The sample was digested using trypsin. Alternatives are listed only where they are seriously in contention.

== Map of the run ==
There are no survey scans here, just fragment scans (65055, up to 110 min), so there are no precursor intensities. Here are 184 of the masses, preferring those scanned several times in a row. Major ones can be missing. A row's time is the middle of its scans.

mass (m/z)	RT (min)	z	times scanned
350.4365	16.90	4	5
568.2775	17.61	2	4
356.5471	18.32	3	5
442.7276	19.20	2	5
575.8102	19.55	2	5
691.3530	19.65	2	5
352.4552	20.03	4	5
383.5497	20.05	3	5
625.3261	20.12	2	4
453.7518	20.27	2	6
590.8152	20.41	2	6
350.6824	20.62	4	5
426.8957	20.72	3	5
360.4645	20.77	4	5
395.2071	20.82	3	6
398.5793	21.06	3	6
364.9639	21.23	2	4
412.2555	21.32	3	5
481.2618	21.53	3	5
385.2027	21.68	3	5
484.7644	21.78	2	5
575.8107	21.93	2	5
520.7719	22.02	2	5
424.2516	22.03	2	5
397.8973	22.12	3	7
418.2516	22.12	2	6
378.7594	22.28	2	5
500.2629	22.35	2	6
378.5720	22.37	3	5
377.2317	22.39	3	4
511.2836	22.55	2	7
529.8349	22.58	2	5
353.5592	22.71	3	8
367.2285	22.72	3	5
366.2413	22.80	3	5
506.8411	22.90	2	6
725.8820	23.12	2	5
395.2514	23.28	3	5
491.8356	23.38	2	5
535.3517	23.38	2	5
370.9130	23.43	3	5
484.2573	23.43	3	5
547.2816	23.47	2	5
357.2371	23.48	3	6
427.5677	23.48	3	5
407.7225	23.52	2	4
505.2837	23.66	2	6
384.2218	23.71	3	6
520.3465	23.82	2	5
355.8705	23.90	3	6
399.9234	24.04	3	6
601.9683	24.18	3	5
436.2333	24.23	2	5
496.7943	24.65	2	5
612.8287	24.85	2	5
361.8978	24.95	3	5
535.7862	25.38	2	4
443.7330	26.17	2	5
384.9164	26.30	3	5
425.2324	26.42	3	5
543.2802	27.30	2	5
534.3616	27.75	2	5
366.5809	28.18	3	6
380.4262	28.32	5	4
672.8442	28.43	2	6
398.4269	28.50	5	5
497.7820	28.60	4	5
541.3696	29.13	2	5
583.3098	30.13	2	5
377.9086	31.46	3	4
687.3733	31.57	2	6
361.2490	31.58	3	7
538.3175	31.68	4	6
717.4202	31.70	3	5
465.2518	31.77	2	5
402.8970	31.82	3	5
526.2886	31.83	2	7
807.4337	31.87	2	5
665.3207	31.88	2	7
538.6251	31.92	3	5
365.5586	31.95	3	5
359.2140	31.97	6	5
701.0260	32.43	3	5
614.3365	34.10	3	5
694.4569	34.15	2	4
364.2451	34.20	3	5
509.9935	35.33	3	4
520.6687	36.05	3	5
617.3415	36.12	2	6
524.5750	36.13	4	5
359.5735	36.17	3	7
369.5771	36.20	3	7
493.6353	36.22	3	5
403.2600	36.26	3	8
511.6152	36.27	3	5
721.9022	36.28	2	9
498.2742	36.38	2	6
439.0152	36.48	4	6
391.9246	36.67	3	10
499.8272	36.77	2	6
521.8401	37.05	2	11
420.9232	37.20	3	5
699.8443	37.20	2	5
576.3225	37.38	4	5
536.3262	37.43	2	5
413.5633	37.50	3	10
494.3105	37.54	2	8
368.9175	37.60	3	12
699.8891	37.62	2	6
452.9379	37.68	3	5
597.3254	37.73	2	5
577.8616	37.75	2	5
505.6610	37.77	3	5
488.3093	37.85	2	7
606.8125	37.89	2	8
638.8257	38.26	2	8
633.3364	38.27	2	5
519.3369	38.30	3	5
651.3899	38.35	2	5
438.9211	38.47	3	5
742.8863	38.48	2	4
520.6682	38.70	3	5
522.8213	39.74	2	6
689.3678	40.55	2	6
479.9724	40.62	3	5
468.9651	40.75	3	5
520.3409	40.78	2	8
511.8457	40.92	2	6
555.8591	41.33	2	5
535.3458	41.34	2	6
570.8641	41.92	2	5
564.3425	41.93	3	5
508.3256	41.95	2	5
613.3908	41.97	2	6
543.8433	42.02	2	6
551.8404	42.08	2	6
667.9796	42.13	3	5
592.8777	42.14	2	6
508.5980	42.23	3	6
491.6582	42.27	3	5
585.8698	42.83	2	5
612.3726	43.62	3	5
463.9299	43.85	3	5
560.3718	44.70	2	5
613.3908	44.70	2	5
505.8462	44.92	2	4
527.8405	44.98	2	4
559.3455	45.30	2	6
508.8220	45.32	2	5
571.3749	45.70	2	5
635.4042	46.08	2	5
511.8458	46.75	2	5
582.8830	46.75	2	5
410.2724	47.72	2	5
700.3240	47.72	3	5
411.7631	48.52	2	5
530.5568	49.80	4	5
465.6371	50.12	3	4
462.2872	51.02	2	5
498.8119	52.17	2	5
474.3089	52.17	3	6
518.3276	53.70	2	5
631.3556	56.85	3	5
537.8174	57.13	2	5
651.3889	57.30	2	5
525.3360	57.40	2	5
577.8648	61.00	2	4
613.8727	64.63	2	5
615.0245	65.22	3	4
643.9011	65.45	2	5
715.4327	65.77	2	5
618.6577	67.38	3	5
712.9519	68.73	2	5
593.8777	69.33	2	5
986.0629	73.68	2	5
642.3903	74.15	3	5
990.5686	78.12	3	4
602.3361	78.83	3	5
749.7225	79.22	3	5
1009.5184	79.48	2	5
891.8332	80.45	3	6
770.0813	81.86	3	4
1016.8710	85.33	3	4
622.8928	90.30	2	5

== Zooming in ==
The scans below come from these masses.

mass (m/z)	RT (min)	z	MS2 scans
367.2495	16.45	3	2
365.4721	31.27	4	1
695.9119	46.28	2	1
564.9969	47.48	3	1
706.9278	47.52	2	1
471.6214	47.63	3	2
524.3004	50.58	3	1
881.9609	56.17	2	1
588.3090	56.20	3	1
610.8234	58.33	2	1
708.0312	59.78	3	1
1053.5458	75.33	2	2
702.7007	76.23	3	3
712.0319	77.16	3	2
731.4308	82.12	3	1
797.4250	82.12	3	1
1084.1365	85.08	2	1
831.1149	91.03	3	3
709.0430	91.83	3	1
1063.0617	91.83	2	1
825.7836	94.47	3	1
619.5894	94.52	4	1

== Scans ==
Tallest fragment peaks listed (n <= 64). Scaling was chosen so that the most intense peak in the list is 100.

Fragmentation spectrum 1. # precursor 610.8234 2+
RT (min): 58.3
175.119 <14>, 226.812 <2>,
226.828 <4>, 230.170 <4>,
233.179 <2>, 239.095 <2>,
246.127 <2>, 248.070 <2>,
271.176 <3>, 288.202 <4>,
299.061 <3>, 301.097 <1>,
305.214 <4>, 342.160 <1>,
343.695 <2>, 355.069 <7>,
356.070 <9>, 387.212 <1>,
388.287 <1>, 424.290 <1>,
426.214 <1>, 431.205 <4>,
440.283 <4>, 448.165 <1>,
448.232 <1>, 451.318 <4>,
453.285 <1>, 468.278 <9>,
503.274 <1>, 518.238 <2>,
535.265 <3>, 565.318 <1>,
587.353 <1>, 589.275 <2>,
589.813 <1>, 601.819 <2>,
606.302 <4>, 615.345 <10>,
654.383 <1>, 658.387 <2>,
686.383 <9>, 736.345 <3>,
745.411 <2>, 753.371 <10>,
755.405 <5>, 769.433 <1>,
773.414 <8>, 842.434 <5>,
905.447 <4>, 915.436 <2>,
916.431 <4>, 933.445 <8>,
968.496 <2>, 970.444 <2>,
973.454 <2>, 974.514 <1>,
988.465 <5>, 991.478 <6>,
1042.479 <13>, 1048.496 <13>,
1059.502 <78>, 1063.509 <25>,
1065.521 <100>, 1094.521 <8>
Likeliest peptide: [TMTpro]-YFASC[Carbamidomethyl]IR
Assignment confidence: almost certain
Not ruled out: none found
Fragment matches: 175.119: y1, 615.345: b2, 753.371: y6, 468.278: b1, 686.383: b3, 773.414: b4, 933.445: b5, 755.405: b4-H2O, 288.202: y2, 431.205: y3-NH3, 440.283: a1, 606.302: y5, 305.214: whole tag, 905.447: a5, 271.176: y2-NH3, 535.265: y4, 736.345: y6-NH3, 518.238: y4-NH3, 915.436: b5-H2O, 601.819: prec-H2O(2+), 589.275: y5-NH3, 658.387: a3, 448.232: y3, 587.353: a2

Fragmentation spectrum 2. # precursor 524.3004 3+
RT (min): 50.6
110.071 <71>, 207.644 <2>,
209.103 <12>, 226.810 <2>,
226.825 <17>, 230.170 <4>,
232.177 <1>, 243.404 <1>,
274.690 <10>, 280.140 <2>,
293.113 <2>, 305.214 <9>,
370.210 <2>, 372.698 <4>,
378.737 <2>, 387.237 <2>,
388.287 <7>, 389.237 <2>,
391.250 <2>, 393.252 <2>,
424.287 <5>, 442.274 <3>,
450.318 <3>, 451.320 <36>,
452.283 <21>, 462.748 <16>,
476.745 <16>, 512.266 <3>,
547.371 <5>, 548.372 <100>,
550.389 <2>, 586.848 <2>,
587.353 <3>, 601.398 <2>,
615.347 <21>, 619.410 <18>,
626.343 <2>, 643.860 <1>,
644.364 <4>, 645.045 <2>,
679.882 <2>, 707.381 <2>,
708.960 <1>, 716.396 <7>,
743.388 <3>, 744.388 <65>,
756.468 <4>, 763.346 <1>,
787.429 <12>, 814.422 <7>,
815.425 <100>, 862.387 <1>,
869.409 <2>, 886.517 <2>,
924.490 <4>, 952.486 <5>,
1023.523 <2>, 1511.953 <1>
Likeliest peptide: [TMTpro]-FYEAHAPK[TMTpro]
Assignment confidence: almost certain
Not ruled out: none found
Fragment matches: 815.425: b4, 548.372: y2, 110.071: Imm-H, 744.388: b3, 451.320: y1, 615.347: b2, 452.283: b1, 619.410: y3, 476.745: b5(2+), 209.103: internal AH, 787.429: a4, 274.690: y2(2+), 305.214: whole tag, 716.396: a3, 424.287: a1, 952.486: b5, 924.490: a5, 756.468: y4, 587.353: a2, 512.266: b6(2+), 601.398: y3-H2O, 378.737: y4(2+), 1023.523: b6, 293.113: internal YE, 280.140: internal AHA

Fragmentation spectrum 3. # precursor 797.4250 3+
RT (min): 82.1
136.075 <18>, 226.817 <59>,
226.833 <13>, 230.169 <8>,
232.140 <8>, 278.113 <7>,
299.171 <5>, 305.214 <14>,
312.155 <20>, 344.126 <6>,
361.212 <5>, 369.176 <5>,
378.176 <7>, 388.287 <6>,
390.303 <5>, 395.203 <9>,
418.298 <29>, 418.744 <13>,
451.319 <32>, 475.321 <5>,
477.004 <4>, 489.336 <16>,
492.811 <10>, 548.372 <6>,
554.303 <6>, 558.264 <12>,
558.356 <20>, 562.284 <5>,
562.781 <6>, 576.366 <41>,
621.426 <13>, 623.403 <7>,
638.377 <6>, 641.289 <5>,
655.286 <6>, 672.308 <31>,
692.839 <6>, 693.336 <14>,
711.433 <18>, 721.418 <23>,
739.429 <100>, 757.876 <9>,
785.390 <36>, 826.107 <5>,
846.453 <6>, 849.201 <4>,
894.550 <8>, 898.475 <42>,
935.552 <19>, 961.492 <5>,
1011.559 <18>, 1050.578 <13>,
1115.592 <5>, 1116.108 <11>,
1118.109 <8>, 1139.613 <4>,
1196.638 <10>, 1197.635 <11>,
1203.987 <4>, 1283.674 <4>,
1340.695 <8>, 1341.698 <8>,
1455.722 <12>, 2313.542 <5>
Likeliest peptide: [TMTpro]-IASYPVDGSGQLLINYYGR
Assignment confidence: almost certain
Not ruled out: none found
Fragment matches: 739.429: b4, 898.475: y7, 576.366: b3, 785.390: y6, 672.308: y5, 418.298: b1, 721.418: b4-H2O, 558.356: b3-H2O, 312.155: internal PVD, 935.552: b6, 711.433: a4, 136.075: Imm-Y, 1011.559: y8, 489.336: b2, 305.214: whole tag, 1050.578: b7, 1455.722: y13, 558.264: y4, 1197.635: y10 13C, 1196.638: y10, 395.203: y3, 232.140: y2, 1341.698: y12 13C, 1340.695: y12, 378.176: y3-NH3, 278.113: internal NY, 548.372: a3, 655.286: y5-NH3, 369.176: internal PVDG, 299.171: internal GQL, 390.303: a1, 1283.674: y11, 1139.613: y9

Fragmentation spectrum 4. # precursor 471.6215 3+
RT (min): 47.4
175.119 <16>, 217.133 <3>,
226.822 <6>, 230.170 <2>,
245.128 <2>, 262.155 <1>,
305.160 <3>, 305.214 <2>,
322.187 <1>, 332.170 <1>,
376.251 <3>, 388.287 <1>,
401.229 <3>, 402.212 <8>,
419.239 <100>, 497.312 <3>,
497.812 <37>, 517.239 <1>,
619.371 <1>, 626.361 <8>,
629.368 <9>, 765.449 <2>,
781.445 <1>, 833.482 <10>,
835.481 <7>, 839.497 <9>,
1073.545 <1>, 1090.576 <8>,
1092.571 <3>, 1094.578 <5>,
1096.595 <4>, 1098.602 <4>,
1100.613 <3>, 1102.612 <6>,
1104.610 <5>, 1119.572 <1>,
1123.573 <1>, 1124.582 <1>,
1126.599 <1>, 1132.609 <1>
Likeliest peptide: [TMTpro]-AK[TMTpro]ADPFR
Assignment confidence: highly likely
Not ruled out: none found
Fragment matches: 419.239: y3, 497.812: b4(2+), 175.119: y1, 402.212: y3-NH3, 401.229: y3-H2O, 305.160: y2-NH3, 376.251: b1, 217.133: internal PF-CO, 245.128: internal PF, 305.214: whole tag, 619.371: internal K[TMTpro]AD, 517.239: y4-NH3, 322.187: y2

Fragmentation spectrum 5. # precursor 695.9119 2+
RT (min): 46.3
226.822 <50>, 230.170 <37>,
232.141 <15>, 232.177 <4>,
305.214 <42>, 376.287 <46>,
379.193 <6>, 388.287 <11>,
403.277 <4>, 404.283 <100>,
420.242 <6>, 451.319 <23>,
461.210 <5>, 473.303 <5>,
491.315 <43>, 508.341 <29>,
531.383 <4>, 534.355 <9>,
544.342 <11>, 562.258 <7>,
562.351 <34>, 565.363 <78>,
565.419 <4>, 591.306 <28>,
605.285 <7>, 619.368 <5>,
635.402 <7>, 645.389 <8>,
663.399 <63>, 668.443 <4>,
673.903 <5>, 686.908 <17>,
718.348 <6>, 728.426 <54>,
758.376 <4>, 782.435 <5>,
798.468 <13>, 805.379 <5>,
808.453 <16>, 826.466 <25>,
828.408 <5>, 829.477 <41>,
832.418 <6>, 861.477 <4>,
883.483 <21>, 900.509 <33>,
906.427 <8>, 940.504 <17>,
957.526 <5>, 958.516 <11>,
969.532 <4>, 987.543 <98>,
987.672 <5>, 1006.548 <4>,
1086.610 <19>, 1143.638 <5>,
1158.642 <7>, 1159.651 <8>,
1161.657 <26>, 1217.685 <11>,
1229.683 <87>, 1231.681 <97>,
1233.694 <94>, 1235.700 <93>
Likeliest peptide: [TMTpro]-VSATYGGK[TMTpro]
Assignment confidence: almost certain
Not ruled out: none found
Fragment matches: 404.283: b1, 987.543: y7, 565.363: y3, 663.399: b4, 728.426: y4, 376.287: a1, 491.315: b2, 305.214: whole tag, 829.477: y5, 562.351: b3, 900.509: y6, 508.341: y2, 826.466: b5, 451.319: y1, 883.483: b6, 686.908: prec-H2O(2+), 940.504: b7, 808.453: b5-H2O, 798.468: a5, 544.342: b3-H2O, 534.355: a3, 645.389: b4-H2O, 635.402: a4, 473.303: b2-H2O, 969.532: y7-H2O

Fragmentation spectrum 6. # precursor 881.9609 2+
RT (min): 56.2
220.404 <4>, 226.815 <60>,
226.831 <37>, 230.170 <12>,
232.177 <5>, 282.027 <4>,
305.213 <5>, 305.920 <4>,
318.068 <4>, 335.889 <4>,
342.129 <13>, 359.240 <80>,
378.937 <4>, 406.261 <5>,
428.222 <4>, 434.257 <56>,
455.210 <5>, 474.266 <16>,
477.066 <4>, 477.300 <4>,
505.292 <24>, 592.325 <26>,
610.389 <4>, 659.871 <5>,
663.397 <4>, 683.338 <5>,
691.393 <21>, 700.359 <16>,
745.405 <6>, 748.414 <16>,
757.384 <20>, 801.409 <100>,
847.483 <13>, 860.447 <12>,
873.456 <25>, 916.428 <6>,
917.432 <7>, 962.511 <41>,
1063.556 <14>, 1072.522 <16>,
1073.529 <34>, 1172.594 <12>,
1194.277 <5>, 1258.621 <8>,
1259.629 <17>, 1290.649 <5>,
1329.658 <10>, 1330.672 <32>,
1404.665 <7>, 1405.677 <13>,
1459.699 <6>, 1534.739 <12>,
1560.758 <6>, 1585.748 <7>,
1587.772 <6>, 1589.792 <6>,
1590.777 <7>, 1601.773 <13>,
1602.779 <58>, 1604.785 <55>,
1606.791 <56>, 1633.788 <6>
Likeliest peptide: [TMTpro]-EASVGVDTPEDLAR
Assignment confidence: almost certain
Not ruled out: none found
Fragment matches: 801.409: y7, 359.240: y3, 434.257: b1, 962.511: b7, 592.325: b3, 505.292: b2, 691.393: b4, 474.266: y4, 700.359: y6, 748.414: b5, 1072.522: y10, 1063.556: b8, 342.129: internal PED, 847.483: b6, 1329.658: y13, 1258.621: y12, 917.432: y8 13C, 1404.665: b11, 916.428: y8, 683.338: y6-NH3, 455.210: internal PEDL, 406.261: a1, 305.213: whole tag, 663.397: a4, 477.300: a2

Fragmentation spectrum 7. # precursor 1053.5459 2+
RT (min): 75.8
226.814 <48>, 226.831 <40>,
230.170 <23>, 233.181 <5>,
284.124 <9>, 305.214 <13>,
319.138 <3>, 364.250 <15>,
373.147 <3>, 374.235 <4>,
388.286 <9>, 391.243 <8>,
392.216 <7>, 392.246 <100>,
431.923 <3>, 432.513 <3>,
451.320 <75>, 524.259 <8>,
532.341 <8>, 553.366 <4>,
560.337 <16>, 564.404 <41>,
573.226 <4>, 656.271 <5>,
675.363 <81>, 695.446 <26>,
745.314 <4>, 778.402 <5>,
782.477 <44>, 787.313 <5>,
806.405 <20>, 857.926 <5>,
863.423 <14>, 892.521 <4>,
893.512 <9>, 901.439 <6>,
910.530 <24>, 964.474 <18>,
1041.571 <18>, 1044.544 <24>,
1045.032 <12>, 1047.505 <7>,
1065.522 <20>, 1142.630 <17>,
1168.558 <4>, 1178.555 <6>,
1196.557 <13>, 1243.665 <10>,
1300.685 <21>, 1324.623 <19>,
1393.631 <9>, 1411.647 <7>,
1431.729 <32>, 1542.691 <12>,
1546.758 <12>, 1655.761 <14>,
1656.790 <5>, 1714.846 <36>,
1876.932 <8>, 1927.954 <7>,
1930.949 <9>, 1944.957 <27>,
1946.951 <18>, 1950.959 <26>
Likeliest peptide: [TMTpro]-SPADMGTTMQSMLK[TMTpro]
Assignment confidence: almost certain
Not ruled out: none found
Fragment matches: 392.246: b1, 675.363: b4, 451.320: y1, 782.477: y4, 564.404: y2, 1714.846: y13, 1431.729: y10, 695.446: y3, 1044.544: prec-H2O(2+), 910.530: y5, 1300.685: y9, 1065.522: b8, 806.405: b5, 1324.623: b10, 964.474: b7, 1041.571: y6, 1142.630: y7, 560.337: b3, 364.250: a1, 1655.761: b13, 863.423: b6, 305.214: whole tag, 1196.557: b9, 1546.758: y11, 1542.691: b12, 1045.032: prec-NH3(2+), 1243.665: y8, 1393.631: b11-H2O, 893.512: y5-NH3, 284.124: internal PAD, 532.341: a3, 1047.505: b8-H2O, 1411.647: b11, 1178.555: b9-H2O, 857.926: y13(2+), 892.521: y5-H2O, 1168.558: a9

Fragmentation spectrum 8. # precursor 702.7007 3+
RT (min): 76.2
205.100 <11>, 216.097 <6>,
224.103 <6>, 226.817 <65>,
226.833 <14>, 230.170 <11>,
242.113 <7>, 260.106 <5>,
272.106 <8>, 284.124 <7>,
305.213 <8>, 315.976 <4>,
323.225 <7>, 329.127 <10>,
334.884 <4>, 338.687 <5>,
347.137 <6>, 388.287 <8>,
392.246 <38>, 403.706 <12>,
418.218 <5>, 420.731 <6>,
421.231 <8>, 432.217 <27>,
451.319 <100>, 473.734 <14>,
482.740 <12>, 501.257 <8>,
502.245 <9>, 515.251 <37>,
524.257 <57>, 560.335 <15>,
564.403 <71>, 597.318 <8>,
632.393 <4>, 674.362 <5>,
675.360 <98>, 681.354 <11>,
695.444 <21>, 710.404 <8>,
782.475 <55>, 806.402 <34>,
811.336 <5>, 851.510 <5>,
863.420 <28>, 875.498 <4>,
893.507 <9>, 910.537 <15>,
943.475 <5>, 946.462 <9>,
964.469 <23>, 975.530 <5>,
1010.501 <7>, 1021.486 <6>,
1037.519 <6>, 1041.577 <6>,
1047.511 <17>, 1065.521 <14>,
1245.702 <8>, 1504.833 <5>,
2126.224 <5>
Same neutral mass as scan 7, in a different charge state and at about the same time. Recurring here: that scan's b7, b8, y1, y2, y3, y4, y5 and y6.
Likeliest peptide: [TMTpro]-SPADMGTTMQSMLK[TMTpro]
Assignment confidence: almost certain
Not ruled out: none found
Fragment matches: 451.319: y1, 675.360: b4, 564.403: y2, 782.475: y4, 392.246: b1, 806.402: b5, 863.420: b6, 964.469: b7, 695.444: y3, 1047.511: b8-H2O, 910.537: y5, 560.335: b3, 1065.521: b8, 329.127: internal MQS-H2O, 946.462: b7-H2O, 893.507: y5-NH3, 305.213: whole tag, 284.124: internal PAD, 1037.519: a8, 1041.577: y6, 347.137: internal MQS, 216.097: internal QS, 260.106: internal MQ

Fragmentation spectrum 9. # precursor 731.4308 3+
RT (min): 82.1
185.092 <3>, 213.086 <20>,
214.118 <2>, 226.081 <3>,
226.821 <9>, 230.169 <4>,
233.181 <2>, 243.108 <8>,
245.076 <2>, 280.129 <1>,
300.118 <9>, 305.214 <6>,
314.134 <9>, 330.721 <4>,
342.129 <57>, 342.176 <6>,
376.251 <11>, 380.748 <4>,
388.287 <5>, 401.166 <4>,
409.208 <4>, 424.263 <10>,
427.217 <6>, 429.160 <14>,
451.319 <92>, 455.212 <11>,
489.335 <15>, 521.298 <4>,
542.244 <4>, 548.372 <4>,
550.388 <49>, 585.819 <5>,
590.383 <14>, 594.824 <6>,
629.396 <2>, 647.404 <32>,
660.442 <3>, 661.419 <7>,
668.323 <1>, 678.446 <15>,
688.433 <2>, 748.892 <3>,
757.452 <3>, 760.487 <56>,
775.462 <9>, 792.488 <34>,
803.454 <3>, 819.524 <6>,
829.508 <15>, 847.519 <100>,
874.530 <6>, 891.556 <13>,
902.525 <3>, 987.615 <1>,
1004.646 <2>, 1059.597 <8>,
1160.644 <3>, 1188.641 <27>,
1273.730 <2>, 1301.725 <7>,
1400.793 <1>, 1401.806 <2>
Likeliest peptide: [TMTpro]-ALTGLSPDEIVNQVK[TMTpro]
Assignment confidence: almost certain
Not ruled out: none found
Fragment matches: 847.519: b6, 451.319: y1, 342.129: internal PDE, 760.487: b5, 550.388: y2, 792.488: y4, 647.404: b4, 1188.641: b9, 213.086: internal PD, 489.335: b2, 829.508: b6-H2O, 678.446: y3, 590.383: b3, 429.160: internal SPDE, 891.556: y5, 376.251: b1, 455.212: internal PDEI, 775.462: y4-NH3, 300.118: internal SPD, 1059.597: b8, 243.108: internal NQ, 661.419: y3-NH3, 1301.725: b10, 342.176: internal VNQ, 874.530: y5-NH3, 819.524: a6, 305.214: whole tag, 185.092: internal SP, 1160.644: a9, 214.118: internal VN, 629.396: b4-H2O, 245.076: internal DE, 1004.646: y6, 1273.730: a10, 668.323: internal PDEIVN, 1400.793: b11, 987.615: y6-NH3

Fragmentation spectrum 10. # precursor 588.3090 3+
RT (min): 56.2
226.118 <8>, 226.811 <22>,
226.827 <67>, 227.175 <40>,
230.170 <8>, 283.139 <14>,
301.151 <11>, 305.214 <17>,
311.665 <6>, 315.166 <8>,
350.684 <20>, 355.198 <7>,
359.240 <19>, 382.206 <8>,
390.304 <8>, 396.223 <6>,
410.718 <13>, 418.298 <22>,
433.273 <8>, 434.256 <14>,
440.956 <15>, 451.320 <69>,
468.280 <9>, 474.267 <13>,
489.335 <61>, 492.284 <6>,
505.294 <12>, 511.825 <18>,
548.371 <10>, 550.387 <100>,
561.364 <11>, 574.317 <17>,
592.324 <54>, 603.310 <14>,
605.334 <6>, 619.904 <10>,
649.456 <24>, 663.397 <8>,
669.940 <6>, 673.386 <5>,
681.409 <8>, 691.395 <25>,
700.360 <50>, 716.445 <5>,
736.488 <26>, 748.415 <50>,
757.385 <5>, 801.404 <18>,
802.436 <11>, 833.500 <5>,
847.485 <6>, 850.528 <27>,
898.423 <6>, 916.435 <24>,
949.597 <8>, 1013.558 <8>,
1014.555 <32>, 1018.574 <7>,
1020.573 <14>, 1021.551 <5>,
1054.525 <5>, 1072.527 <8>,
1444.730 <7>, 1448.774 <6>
The same neutral mass as scan 6, at another charge and at about the same time. Recurring here: scan 6's b5, b6, y3, y4, y6, y7, y8 and y10.
Likeliest peptide: [TMTpro]-EASVGVDTPEDLAR
Assignment confidence: almost certain
Not ruled out: none found
Fragment matches: 592.324: b3, 748.415: b5, 700.360: y6, 691.395: b4, 916.435: y8, 350.684: y6(2+), 359.240: y3, 801.404: y7, 305.214: whole tag, 574.317: b3-H2O, 603.310: y5, 434.256: b1, 474.267: y4, 505.294: b2, 315.166: internal ASVG, 1072.527: y10, 663.397: a4, 898.423: y8-H2O, 847.485: b6, 673.386: b4-H2O

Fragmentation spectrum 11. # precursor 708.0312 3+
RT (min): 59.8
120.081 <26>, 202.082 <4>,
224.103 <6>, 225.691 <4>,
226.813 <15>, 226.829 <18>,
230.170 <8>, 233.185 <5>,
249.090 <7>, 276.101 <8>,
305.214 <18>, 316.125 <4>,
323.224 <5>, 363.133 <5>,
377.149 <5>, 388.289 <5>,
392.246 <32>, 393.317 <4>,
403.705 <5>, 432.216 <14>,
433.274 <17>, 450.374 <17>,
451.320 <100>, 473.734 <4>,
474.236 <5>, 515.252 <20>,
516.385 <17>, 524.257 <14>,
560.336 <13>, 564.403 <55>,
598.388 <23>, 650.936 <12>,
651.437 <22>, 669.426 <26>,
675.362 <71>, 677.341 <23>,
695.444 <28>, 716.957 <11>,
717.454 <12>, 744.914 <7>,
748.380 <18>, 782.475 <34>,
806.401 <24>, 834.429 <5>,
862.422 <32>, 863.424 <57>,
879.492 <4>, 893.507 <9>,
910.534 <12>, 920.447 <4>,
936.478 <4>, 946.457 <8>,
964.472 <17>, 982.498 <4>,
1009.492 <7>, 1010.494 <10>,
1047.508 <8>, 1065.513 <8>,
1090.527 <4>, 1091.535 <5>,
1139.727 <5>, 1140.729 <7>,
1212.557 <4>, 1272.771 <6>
Against scan 8, this peptide measures about 15.99 Da heavier. Recurring here: scan 8's b6, b7, b8, y1, y2, y3, y4 and y5.
Likeliest peptide: [TMTpro]-SPADMGTTM[Oxidation]QSMLK[TMTpro]
Assignment confidence: almost certain
Not ruled out: none found
Fragment matches: 451.320: y1, 675.362: b4, 863.424: b6, 564.403: y2, 782.475: y4, 392.246: b1, 695.444: y3, 806.401: b5, 305.214: whole tag, 964.472: b7, 560.336: b3, 910.534: y5, 893.507: y5-NH3, 1047.508: b8-H2O, 276.101: internal M[Oxidation]Q, 1065.513: b8, 946.457: b7-H2O, 249.090: internal TM[Oxidation], 377.149: internal TM[Oxidation]Q, 363.133: internal M[Oxidation]QS, 936.478: a7, 1212.557: b9

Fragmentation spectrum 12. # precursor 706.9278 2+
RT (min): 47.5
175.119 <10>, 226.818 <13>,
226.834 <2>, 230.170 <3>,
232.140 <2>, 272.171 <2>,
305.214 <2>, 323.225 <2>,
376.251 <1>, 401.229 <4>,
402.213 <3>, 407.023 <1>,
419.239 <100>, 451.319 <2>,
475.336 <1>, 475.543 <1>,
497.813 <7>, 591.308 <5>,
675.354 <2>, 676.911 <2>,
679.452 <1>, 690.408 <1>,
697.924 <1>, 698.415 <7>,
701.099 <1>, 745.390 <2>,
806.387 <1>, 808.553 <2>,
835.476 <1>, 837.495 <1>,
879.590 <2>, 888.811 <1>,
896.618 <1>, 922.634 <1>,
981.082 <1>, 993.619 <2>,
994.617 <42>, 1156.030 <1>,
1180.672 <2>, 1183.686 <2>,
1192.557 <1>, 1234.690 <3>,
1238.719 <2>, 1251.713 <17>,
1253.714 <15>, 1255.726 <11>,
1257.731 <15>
Same neutral mass as scan 4, at another charge and at about the same time. The peaks in common include that scan's b1, b4(2+), y1 and y3.
Likeliest peptide: [TMTpro]-AK[TMTpro]ADPFR
Assignment confidence: highly likely
Not ruled out: none found
Fragment matches: 419.239: y3, 994.617: b4, 175.119: y1, 698.415: prec-NH3(2+), 497.813: b4(2+), 401.229: y3-H2O, 402.213: y3-NH3, 305.214: whole tag, 808.553: b2, 879.590: b3, 697.924: prec-H2O(2+), 376.251: b1

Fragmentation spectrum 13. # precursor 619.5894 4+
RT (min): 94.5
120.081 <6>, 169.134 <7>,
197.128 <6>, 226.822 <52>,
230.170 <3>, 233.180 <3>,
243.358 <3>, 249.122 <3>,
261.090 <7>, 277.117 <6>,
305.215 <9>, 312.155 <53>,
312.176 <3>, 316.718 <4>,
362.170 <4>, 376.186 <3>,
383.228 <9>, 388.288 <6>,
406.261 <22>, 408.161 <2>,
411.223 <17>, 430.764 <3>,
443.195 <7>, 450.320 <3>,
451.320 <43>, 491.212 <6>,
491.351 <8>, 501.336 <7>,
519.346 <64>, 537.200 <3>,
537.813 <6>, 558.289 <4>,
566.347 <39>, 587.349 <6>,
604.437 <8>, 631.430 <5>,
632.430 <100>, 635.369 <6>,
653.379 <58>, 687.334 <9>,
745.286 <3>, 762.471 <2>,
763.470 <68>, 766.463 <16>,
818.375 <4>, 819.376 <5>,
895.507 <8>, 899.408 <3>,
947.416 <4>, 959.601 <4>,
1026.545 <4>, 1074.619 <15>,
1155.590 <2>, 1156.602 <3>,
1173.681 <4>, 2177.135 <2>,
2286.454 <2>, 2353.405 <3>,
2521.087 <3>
Likeliest peptide: [TMTpro]-TIIMPVDVFEMELSDK[TMTpro]
Assignment confidence: almost certain
Not ruled out: none found
Fragment matches: 632.430: b3, 763.470: b4, 519.346: b2, 653.379: y3, 312.155: internal PVD, 451.320: y1, 566.347: y2, 406.261: b1, 411.223: internal PVDV, 766.463: y4, 1074.619: b7, 305.215: whole tag, 687.334: internal PVDVFE, 604.437: a3, 895.507: y5, 491.351: a2, 443.195: internal MPVD, 169.134: internal PV-CO, 501.336: b2-H2O, 261.090: internal EM, 277.117: internal FE, 491.212: internal DVFE, 635.369: y3-H2O, 120.081: Imm-F, 197.128: internal PV, 558.289: internal PVDVF, 1026.545: y6, 362.170: internal DVF, 959.601: b6, 1173.681: b8, 537.200: internal FEME, 1156.602: y7 13C, 249.122: internal FE-CO, 376.186: internal VFE, 1155.590: y7, 408.161: internal FEM

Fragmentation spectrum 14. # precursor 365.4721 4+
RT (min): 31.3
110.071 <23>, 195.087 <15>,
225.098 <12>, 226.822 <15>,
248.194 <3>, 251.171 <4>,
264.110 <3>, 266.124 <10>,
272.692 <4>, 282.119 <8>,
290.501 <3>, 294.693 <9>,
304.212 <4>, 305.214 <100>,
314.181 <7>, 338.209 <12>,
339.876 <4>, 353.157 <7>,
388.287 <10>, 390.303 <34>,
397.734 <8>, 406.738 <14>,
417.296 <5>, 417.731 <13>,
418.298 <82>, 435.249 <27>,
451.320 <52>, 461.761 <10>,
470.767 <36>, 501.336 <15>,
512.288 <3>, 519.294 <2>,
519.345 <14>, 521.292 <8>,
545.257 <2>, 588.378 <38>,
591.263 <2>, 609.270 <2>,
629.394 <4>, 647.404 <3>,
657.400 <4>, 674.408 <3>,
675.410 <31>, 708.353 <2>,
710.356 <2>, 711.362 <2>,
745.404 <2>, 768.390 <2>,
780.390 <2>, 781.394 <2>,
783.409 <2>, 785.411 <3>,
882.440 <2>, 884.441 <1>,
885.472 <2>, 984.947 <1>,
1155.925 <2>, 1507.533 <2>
Likeliest peptide: [TMTpro]-LTAGHSHK[TMTpro]
Assignment confidence: almost certain
Not ruled out: none found
Fragment matches: 305.214: whole tag, 418.298: b1, 451.320: y1, 588.378: y2, 470.767: y6(2+), 390.303: a1, 675.410: y3, 435.249: y5(2+), 110.071: Imm-H, 195.087: internal GH, 501.336: b2-H2O, 519.345: b2, 406.738: y4(2+), 338.209: y3(2+), 225.098: internal HS, 461.761: y6-H2O(2+), 266.124: internal AGH, 294.693: y2(2+), 521.292: y7(2+), 282.119: internal GHS, 397.734: y4-H2O(2+), 314.181: y6(3+), 353.157: internal AGHS, 629.394: b4-H2O, 657.400: y3-H2O, 647.404: b4, 290.501: y5(3+), 264.110: internal GHS-H2O, 512.288: y7-H2O(2+)

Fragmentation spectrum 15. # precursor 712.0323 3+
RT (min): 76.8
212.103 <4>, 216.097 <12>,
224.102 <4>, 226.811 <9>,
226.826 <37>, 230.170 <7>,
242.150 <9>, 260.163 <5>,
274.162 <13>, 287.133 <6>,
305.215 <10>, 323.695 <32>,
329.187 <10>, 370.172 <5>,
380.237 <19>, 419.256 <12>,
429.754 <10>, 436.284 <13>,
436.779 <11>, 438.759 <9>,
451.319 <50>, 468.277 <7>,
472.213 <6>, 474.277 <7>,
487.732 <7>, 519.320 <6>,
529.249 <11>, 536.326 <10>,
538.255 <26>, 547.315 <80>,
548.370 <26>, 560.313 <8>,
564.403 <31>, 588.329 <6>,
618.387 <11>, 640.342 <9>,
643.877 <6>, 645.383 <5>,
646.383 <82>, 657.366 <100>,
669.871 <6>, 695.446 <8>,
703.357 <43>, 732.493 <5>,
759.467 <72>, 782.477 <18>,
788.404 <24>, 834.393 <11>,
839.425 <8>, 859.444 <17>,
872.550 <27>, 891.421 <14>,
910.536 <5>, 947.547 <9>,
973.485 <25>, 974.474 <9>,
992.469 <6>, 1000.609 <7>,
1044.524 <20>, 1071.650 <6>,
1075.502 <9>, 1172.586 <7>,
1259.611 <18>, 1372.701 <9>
Relative to scan 8, this peptide measures about 27.99 Da heavier. Shared peaks include that scan's y1, y2, y3, y4 and y5. Moved by the same mass: scan 8's b3 to 588.329, b4 to 703.357, b5 to 834.393, b6 to 891.421, b7 to 992.469.
Likeliest peptide: [TMTpro]-S[Formyl]PADMGTTMQSMLK[TMTpro]
Assignment confidence: highly likely
Not ruled out: none found
Fragment matches: 451.319: y1, 703.357: b4, 564.403: y2, 782.477: y4, 891.421: b6, 834.393: b5, 305.215: whole tag, 1075.502: b8-H2O, 695.446: y3, 992.469: b7, 588.329: b3, 910.536: y5

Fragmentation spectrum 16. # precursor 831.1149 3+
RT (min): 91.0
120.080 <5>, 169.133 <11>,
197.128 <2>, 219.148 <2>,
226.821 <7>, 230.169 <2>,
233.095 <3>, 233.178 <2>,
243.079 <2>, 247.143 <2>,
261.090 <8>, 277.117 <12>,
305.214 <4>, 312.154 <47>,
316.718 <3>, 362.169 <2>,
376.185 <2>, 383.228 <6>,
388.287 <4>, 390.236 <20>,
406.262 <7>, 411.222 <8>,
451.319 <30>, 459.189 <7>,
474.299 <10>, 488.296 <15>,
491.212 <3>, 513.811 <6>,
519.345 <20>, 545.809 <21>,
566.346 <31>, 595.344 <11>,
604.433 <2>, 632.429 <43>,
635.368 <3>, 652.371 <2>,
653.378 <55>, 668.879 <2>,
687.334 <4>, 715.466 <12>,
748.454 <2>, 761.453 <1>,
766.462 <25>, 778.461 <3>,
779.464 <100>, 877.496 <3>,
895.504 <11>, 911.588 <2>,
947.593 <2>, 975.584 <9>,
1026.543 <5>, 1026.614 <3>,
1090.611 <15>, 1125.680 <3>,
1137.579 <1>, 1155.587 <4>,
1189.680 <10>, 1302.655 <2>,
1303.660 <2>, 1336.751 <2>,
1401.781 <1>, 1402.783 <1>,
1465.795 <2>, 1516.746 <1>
Against scan 13, this peptide measures about 15.99 Da heavier. Shared peaks include scan 13's b3, y1, y2, y3, y4, y5, y6 and y7. Moved by the same mass: that scan's b4 to 779.464, b6 to 975.584, b7 to 1090.611, b8 to 1189.680.
Likeliest peptide: [TMTpro]-TIIM[Oxidation]PVDVFEMELSDK[TMTpro]
Assignment confidence: almost certain
Not ruled out: none found
Fragment matches: 779.464: b4, 653.378: y3, 312.154: internal PVD, 632.429: b3, 566.346: y2, 451.319: y1, 766.462: y4, 519.345: b2, 1090.611: b7, 715.466: b4-CH4SO, 277.117: internal FE, 895.504: y5, 169.133: internal PV-CO, 1189.680: b8, 975.584: b6, 411.222: internal PVDV, 261.090: internal EM, 406.262: b1, 459.189: internal M[Oxidation]PVD, 1026.543: y6, 120.080: Imm-F, 687.334: internal PVDVFE, 305.214: whole tag, 1155.587: y7, 635.368: y3-H2O, 877.496: y5-H2O, 233.095: internal EM-CO, 1125.680: b8-CH4SO, 491.212: internal DVFE, 1026.614: b7-CH4SO, 376.185: internal VFE, 604.433: a3, 911.588: b6-CH4SO, 362.169: internal DVF, 1336.751: b9, 247.143: internal VF, 197.128: internal PV, 243.079: internal EM-H2O, 1303.660: y8 13C, 1302.655: y8, 748.454: y4-H2O, 947.593: a6, 1465.795: b10, 219.148: internal VF-CO, 1516.746: y10, 761.453: b4-H2O, 1137.579: y7-H2O

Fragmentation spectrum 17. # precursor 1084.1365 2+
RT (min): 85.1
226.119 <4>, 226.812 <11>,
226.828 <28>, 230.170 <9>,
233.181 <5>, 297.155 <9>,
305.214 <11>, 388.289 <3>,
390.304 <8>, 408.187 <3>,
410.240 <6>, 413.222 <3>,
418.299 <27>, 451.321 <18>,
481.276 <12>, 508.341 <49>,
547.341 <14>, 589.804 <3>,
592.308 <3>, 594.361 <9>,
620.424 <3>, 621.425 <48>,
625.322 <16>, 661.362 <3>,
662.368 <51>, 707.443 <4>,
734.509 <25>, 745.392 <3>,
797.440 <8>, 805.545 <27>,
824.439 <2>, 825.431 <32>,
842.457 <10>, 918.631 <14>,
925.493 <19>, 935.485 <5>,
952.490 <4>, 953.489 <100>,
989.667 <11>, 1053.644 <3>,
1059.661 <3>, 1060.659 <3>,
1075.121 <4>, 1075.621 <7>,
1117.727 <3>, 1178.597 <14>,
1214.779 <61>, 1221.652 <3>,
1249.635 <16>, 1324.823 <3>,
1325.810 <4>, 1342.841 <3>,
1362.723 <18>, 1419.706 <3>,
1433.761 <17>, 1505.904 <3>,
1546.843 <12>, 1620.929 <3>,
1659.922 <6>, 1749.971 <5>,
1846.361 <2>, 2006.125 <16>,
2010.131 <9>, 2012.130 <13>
Likeliest peptide: [TMTpro]-IEDYQPQALAILGK[TMTpro]
Assignment confidence: almost certain
Not ruled out: none found
Fragment matches: 953.489: b5, 1214.779: y9, 662.368: b3, 508.341: y2, 621.425: y3, 825.431: b4, 418.299: b1, 805.545: y5, 734.509: y4, 925.493: a5, 451.321: y1, 1362.723: b9, 1433.761: b10, 1249.635: b8, 547.341: b2, 918.631: y6, 1178.597: b7, 481.276: internal PQALA, 1546.843: b11, 989.667: y7, 305.214: whole tag, 594.361: internal PQALAI, 297.155: internal PQA, 390.304: a1, 797.440: a4, 1075.621: prec-NH3(2+), 410.240: internal PQAL, 1659.922: b12, 935.485: b5-H2O, 1749.971: y13, 1325.810: y10-NH3, 226.119: internal QP, 1075.121: prec-H2O(2+), 1342.841: y10, 1505.904: y11, 1117.727: y8, 1620.929: y12

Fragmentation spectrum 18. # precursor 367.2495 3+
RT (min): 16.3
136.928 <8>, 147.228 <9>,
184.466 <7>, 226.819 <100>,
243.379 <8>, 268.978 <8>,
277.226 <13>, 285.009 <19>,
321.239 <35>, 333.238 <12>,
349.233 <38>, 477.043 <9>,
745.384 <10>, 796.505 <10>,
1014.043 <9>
Likeliest peptide: no peptide assigned

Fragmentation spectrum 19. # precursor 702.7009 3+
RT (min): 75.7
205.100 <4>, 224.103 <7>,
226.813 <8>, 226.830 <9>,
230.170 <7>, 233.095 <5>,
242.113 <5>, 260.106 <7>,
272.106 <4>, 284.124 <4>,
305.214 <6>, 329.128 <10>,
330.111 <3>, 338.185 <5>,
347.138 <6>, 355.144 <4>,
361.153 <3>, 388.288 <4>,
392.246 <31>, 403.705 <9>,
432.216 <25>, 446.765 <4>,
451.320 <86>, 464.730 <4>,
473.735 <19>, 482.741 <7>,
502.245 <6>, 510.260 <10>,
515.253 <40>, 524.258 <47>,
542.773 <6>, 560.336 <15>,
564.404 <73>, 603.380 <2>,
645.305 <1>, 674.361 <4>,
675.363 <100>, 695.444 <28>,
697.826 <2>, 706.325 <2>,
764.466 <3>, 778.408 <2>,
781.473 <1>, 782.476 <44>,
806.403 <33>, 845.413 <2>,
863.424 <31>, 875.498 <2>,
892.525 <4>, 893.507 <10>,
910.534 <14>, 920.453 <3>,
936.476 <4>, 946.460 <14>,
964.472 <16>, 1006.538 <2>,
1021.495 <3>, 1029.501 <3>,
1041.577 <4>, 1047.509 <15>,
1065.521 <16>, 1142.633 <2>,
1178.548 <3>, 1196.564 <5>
The same precursor as scan 8. Shared peaks include scan 8's b7, b8, y1, y2, y3, y4, y5 and y6.
Likeliest peptide: [TMTpro]-SPADMGTTMQSMLK[TMTpro]
Assignment confidence: almost certain
Not ruled out: none found
Fragment matches: 675.363: b4, 451.320: y1, 564.404: y2, 782.476: y4, 806.403: b5, 863.424: b6, 392.246: b1, 695.444: y3, 1065.521: b8, 964.472: b7, 1047.509: b8-H2O, 560.336: b3, 946.460: b7-H2O, 910.534: y5, 329.128: internal MQS-H2O, 893.507: y5-NH3, 260.106: internal MQ, 305.214: whole tag, 347.138: internal MQS, 1196.564: b9, 233.095: internal TM, 205.100: internal TM-CO, 446.765: y5-H2O(2+), 1041.577: y6, 936.476: a7, 284.124: internal PAD, 892.525: y5-H2O, 1178.548: b9-H2O, 361.153: internal TMQ, 764.466: y4-H2O, 778.408: a5, 845.413: b6-H2O

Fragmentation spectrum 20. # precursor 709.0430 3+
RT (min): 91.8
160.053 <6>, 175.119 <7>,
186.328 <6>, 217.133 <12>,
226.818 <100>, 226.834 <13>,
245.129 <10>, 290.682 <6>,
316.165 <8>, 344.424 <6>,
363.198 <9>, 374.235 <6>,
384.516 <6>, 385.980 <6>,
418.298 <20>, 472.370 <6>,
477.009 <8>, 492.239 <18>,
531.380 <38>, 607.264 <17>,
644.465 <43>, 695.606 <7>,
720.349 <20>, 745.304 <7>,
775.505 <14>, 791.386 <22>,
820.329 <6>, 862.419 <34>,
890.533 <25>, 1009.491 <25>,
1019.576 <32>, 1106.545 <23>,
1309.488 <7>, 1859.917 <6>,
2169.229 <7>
Likeliest peptide: [TMTpro]-LLLMDEPFAALDESTR
Assignment confidence: almost certain
Not ruled out: none found
Fragment matches: 644.465: b3, 531.380: b2, 862.419: y8, 1019.576: b6, 1009.491: y9, 890.533: b5, 1106.545: y10, 791.386: y7, 720.349: y6, 418.298: b1, 492.239: y4, 607.264: y5, 775.505: b4, 217.133: internal PF-CO, 245.129: internal PF, 363.198: y3, 316.165: internal PFA, 175.119: y1

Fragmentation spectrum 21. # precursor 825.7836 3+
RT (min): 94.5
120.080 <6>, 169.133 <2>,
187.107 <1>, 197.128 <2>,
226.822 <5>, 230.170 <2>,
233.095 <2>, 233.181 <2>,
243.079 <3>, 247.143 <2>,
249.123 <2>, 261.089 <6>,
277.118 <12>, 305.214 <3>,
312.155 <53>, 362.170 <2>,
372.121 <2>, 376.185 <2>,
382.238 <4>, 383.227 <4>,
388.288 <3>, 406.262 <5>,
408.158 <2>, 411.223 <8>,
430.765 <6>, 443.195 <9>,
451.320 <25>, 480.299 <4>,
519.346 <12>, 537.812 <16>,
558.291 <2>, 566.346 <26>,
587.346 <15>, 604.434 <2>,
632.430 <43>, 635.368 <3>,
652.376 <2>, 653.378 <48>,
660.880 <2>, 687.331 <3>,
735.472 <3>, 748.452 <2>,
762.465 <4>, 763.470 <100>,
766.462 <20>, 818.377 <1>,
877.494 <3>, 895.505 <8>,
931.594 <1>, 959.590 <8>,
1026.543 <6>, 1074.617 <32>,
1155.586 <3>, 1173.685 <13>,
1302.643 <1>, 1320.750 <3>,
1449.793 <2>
The same neutral mass as scan 13, at another charge and at about the same time. The peaks in common include that scan's b8, y1, y2, y3, y4, y5, y6 and y7.
Likeliest peptide: [TMTpro]-TIIMPVDVFEMELSDK[TMTpro]
Assignment confidence: almost certain
Not ruled out: none found
Fragment matches: 763.470: b4, 312.155: internal PVD, 653.378: y3, 632.430: b3, 1074.617: b7, 566.346: y2, 451.320: y1, 766.462: y4, 1173.685: b8, 519.346: b2, 277.118: internal FE, 443.195: internal MPVD, 895.505: y5, 959.590: b6, 411.223: internal PVDV, 261.089: internal EM, 120.080: Imm-F, 1026.543: y6, 406.262: b1, 735.472: a4, 687.331: internal PVDVFE, 305.214: whole tag, 635.368: y3-H2O, 1320.750: b9, 1155.586: y7, 877.494: y5-H2O, 243.079: internal EM-H2O, 233.095: internal EM-CO, 169.133: internal PV-CO, 1449.793: b10, 748.452: y4-H2O, 408.158: internal FEM, 604.434: a3, 197.128: internal PV, 247.143: internal VF, 376.185: internal VFE, 362.170: internal DVF, 249.123: internal FE-CO, 558.291: internal PVDVF, 931.594: a6

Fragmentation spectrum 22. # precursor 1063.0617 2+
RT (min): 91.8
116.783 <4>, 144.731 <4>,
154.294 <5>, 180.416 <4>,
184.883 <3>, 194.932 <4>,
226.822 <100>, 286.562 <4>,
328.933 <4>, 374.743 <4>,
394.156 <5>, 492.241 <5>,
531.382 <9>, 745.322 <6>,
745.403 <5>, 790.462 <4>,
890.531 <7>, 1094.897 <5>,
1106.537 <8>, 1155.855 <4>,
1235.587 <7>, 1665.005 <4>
Same neutral mass as scan 20, in a different charge state and at about the same time. Shared peaks include scan 20's b2, b5, y4 and y10.
Likeliest peptide: [TMTpro]-LLLMDEPFAALDESTR
Assignment confidence: highly likely
Not ruled out: none found
Fragment matches: 531.382: b2, 1106.537: y10, 1235.587: y11, 890.531: b5, 492.241: y4

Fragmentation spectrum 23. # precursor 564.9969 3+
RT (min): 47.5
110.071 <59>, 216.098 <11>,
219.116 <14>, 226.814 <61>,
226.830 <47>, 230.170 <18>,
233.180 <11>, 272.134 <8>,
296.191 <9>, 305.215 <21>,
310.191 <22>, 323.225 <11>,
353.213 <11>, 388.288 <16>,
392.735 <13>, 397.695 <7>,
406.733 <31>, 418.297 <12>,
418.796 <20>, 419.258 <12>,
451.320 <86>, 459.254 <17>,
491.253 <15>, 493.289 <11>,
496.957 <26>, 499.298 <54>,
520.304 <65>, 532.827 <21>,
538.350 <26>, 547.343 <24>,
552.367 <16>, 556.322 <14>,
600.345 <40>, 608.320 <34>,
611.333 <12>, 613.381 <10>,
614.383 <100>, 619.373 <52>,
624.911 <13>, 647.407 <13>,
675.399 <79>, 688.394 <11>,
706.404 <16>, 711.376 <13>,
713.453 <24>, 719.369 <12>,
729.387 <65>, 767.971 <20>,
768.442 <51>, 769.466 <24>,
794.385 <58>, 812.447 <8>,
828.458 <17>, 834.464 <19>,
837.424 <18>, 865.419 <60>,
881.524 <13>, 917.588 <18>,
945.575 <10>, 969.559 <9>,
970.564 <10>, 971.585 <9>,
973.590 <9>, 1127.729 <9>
Likeliest peptide: [TMTpro]-IEQHLSETK[TMTpro]
Assignment confidence: more likely than not
Not ruled out: [TMTpro]-IEQHISETK[TMTpro] - less likely
Fragment matches, taking the likeliest candidate: 451.320: y1, 675.399: b3, 110.071: Imm-H, 768.442: y4, 406.733: b4(2+), 547.343: b2, 305.215: whole tag, 552.367: y2, 881.524: y5, 647.407: a3, 418.297: b1
Probably co-isolated: [TMTpro]-TSDEGAVETPLNR (3+, m/z 564.96): 499.298: y4, 600.345: y5, 608.320: b3, 729.387: y6, 794.385: b5, 828.458: y7, 865.419: b6

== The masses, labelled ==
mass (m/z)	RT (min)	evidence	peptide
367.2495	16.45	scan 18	unknown
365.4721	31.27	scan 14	[TMTpro]-LTAGHSHK[TMTpro]
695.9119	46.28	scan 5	[TMTpro]-VSATYGGK[TMTpro]
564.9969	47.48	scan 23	[TMTpro]-IEQHLSETK[TMTpro] (I or L uncertain)
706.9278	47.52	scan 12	[TMTpro]-AK[TMTpro]ADPFR
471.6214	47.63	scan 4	[TMTpro]-AK[TMTpro]ADPFR
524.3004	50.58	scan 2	[TMTpro]-FYEAHAPK[TMTpro]
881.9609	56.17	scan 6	[TMTpro]-EASVGVDTPEDLAR
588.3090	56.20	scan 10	[TMTpro]-EASVGVDTPEDLAR
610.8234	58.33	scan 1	[TMTpro]-YFASC[Carbamidomethyl]IR
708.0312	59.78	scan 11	[TMTpro]-SPADMGTTM[Oxidation]QSMLK[TMTpro]
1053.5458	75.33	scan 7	[TMTpro]-SPADMGTTMQSMLK[TMTpro]
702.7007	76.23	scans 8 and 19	[TMTpro]-SPADMGTTMQSMLK[TMTpro]
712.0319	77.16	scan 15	[TMTpro]-S[Formyl]PADMGTTMQSMLK[TMTpro]
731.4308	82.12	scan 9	[TMTpro]-ALTGLSPDEIVNQVK[TMTpro]
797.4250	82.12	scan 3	[TMTpro]-IASYPVDGSGQLLINYYGR
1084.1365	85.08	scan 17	[TMTpro]-IEDYQPQALAILGK[TMTpro]
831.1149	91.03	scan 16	[TMTpro]-TIIM[Oxidation]PVDVFEMELSDK[TMTpro]
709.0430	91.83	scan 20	[TMTpro]-LLLMDEPFAALDESTR
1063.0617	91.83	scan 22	[TMTpro]-LLLMDEPFAALDESTR
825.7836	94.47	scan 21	[TMTpro]-TIIMPVDVFEMELSDK[TMTpro]
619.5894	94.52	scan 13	[TMTpro]-TIIMPVDVFEMELSDK[TMTpro]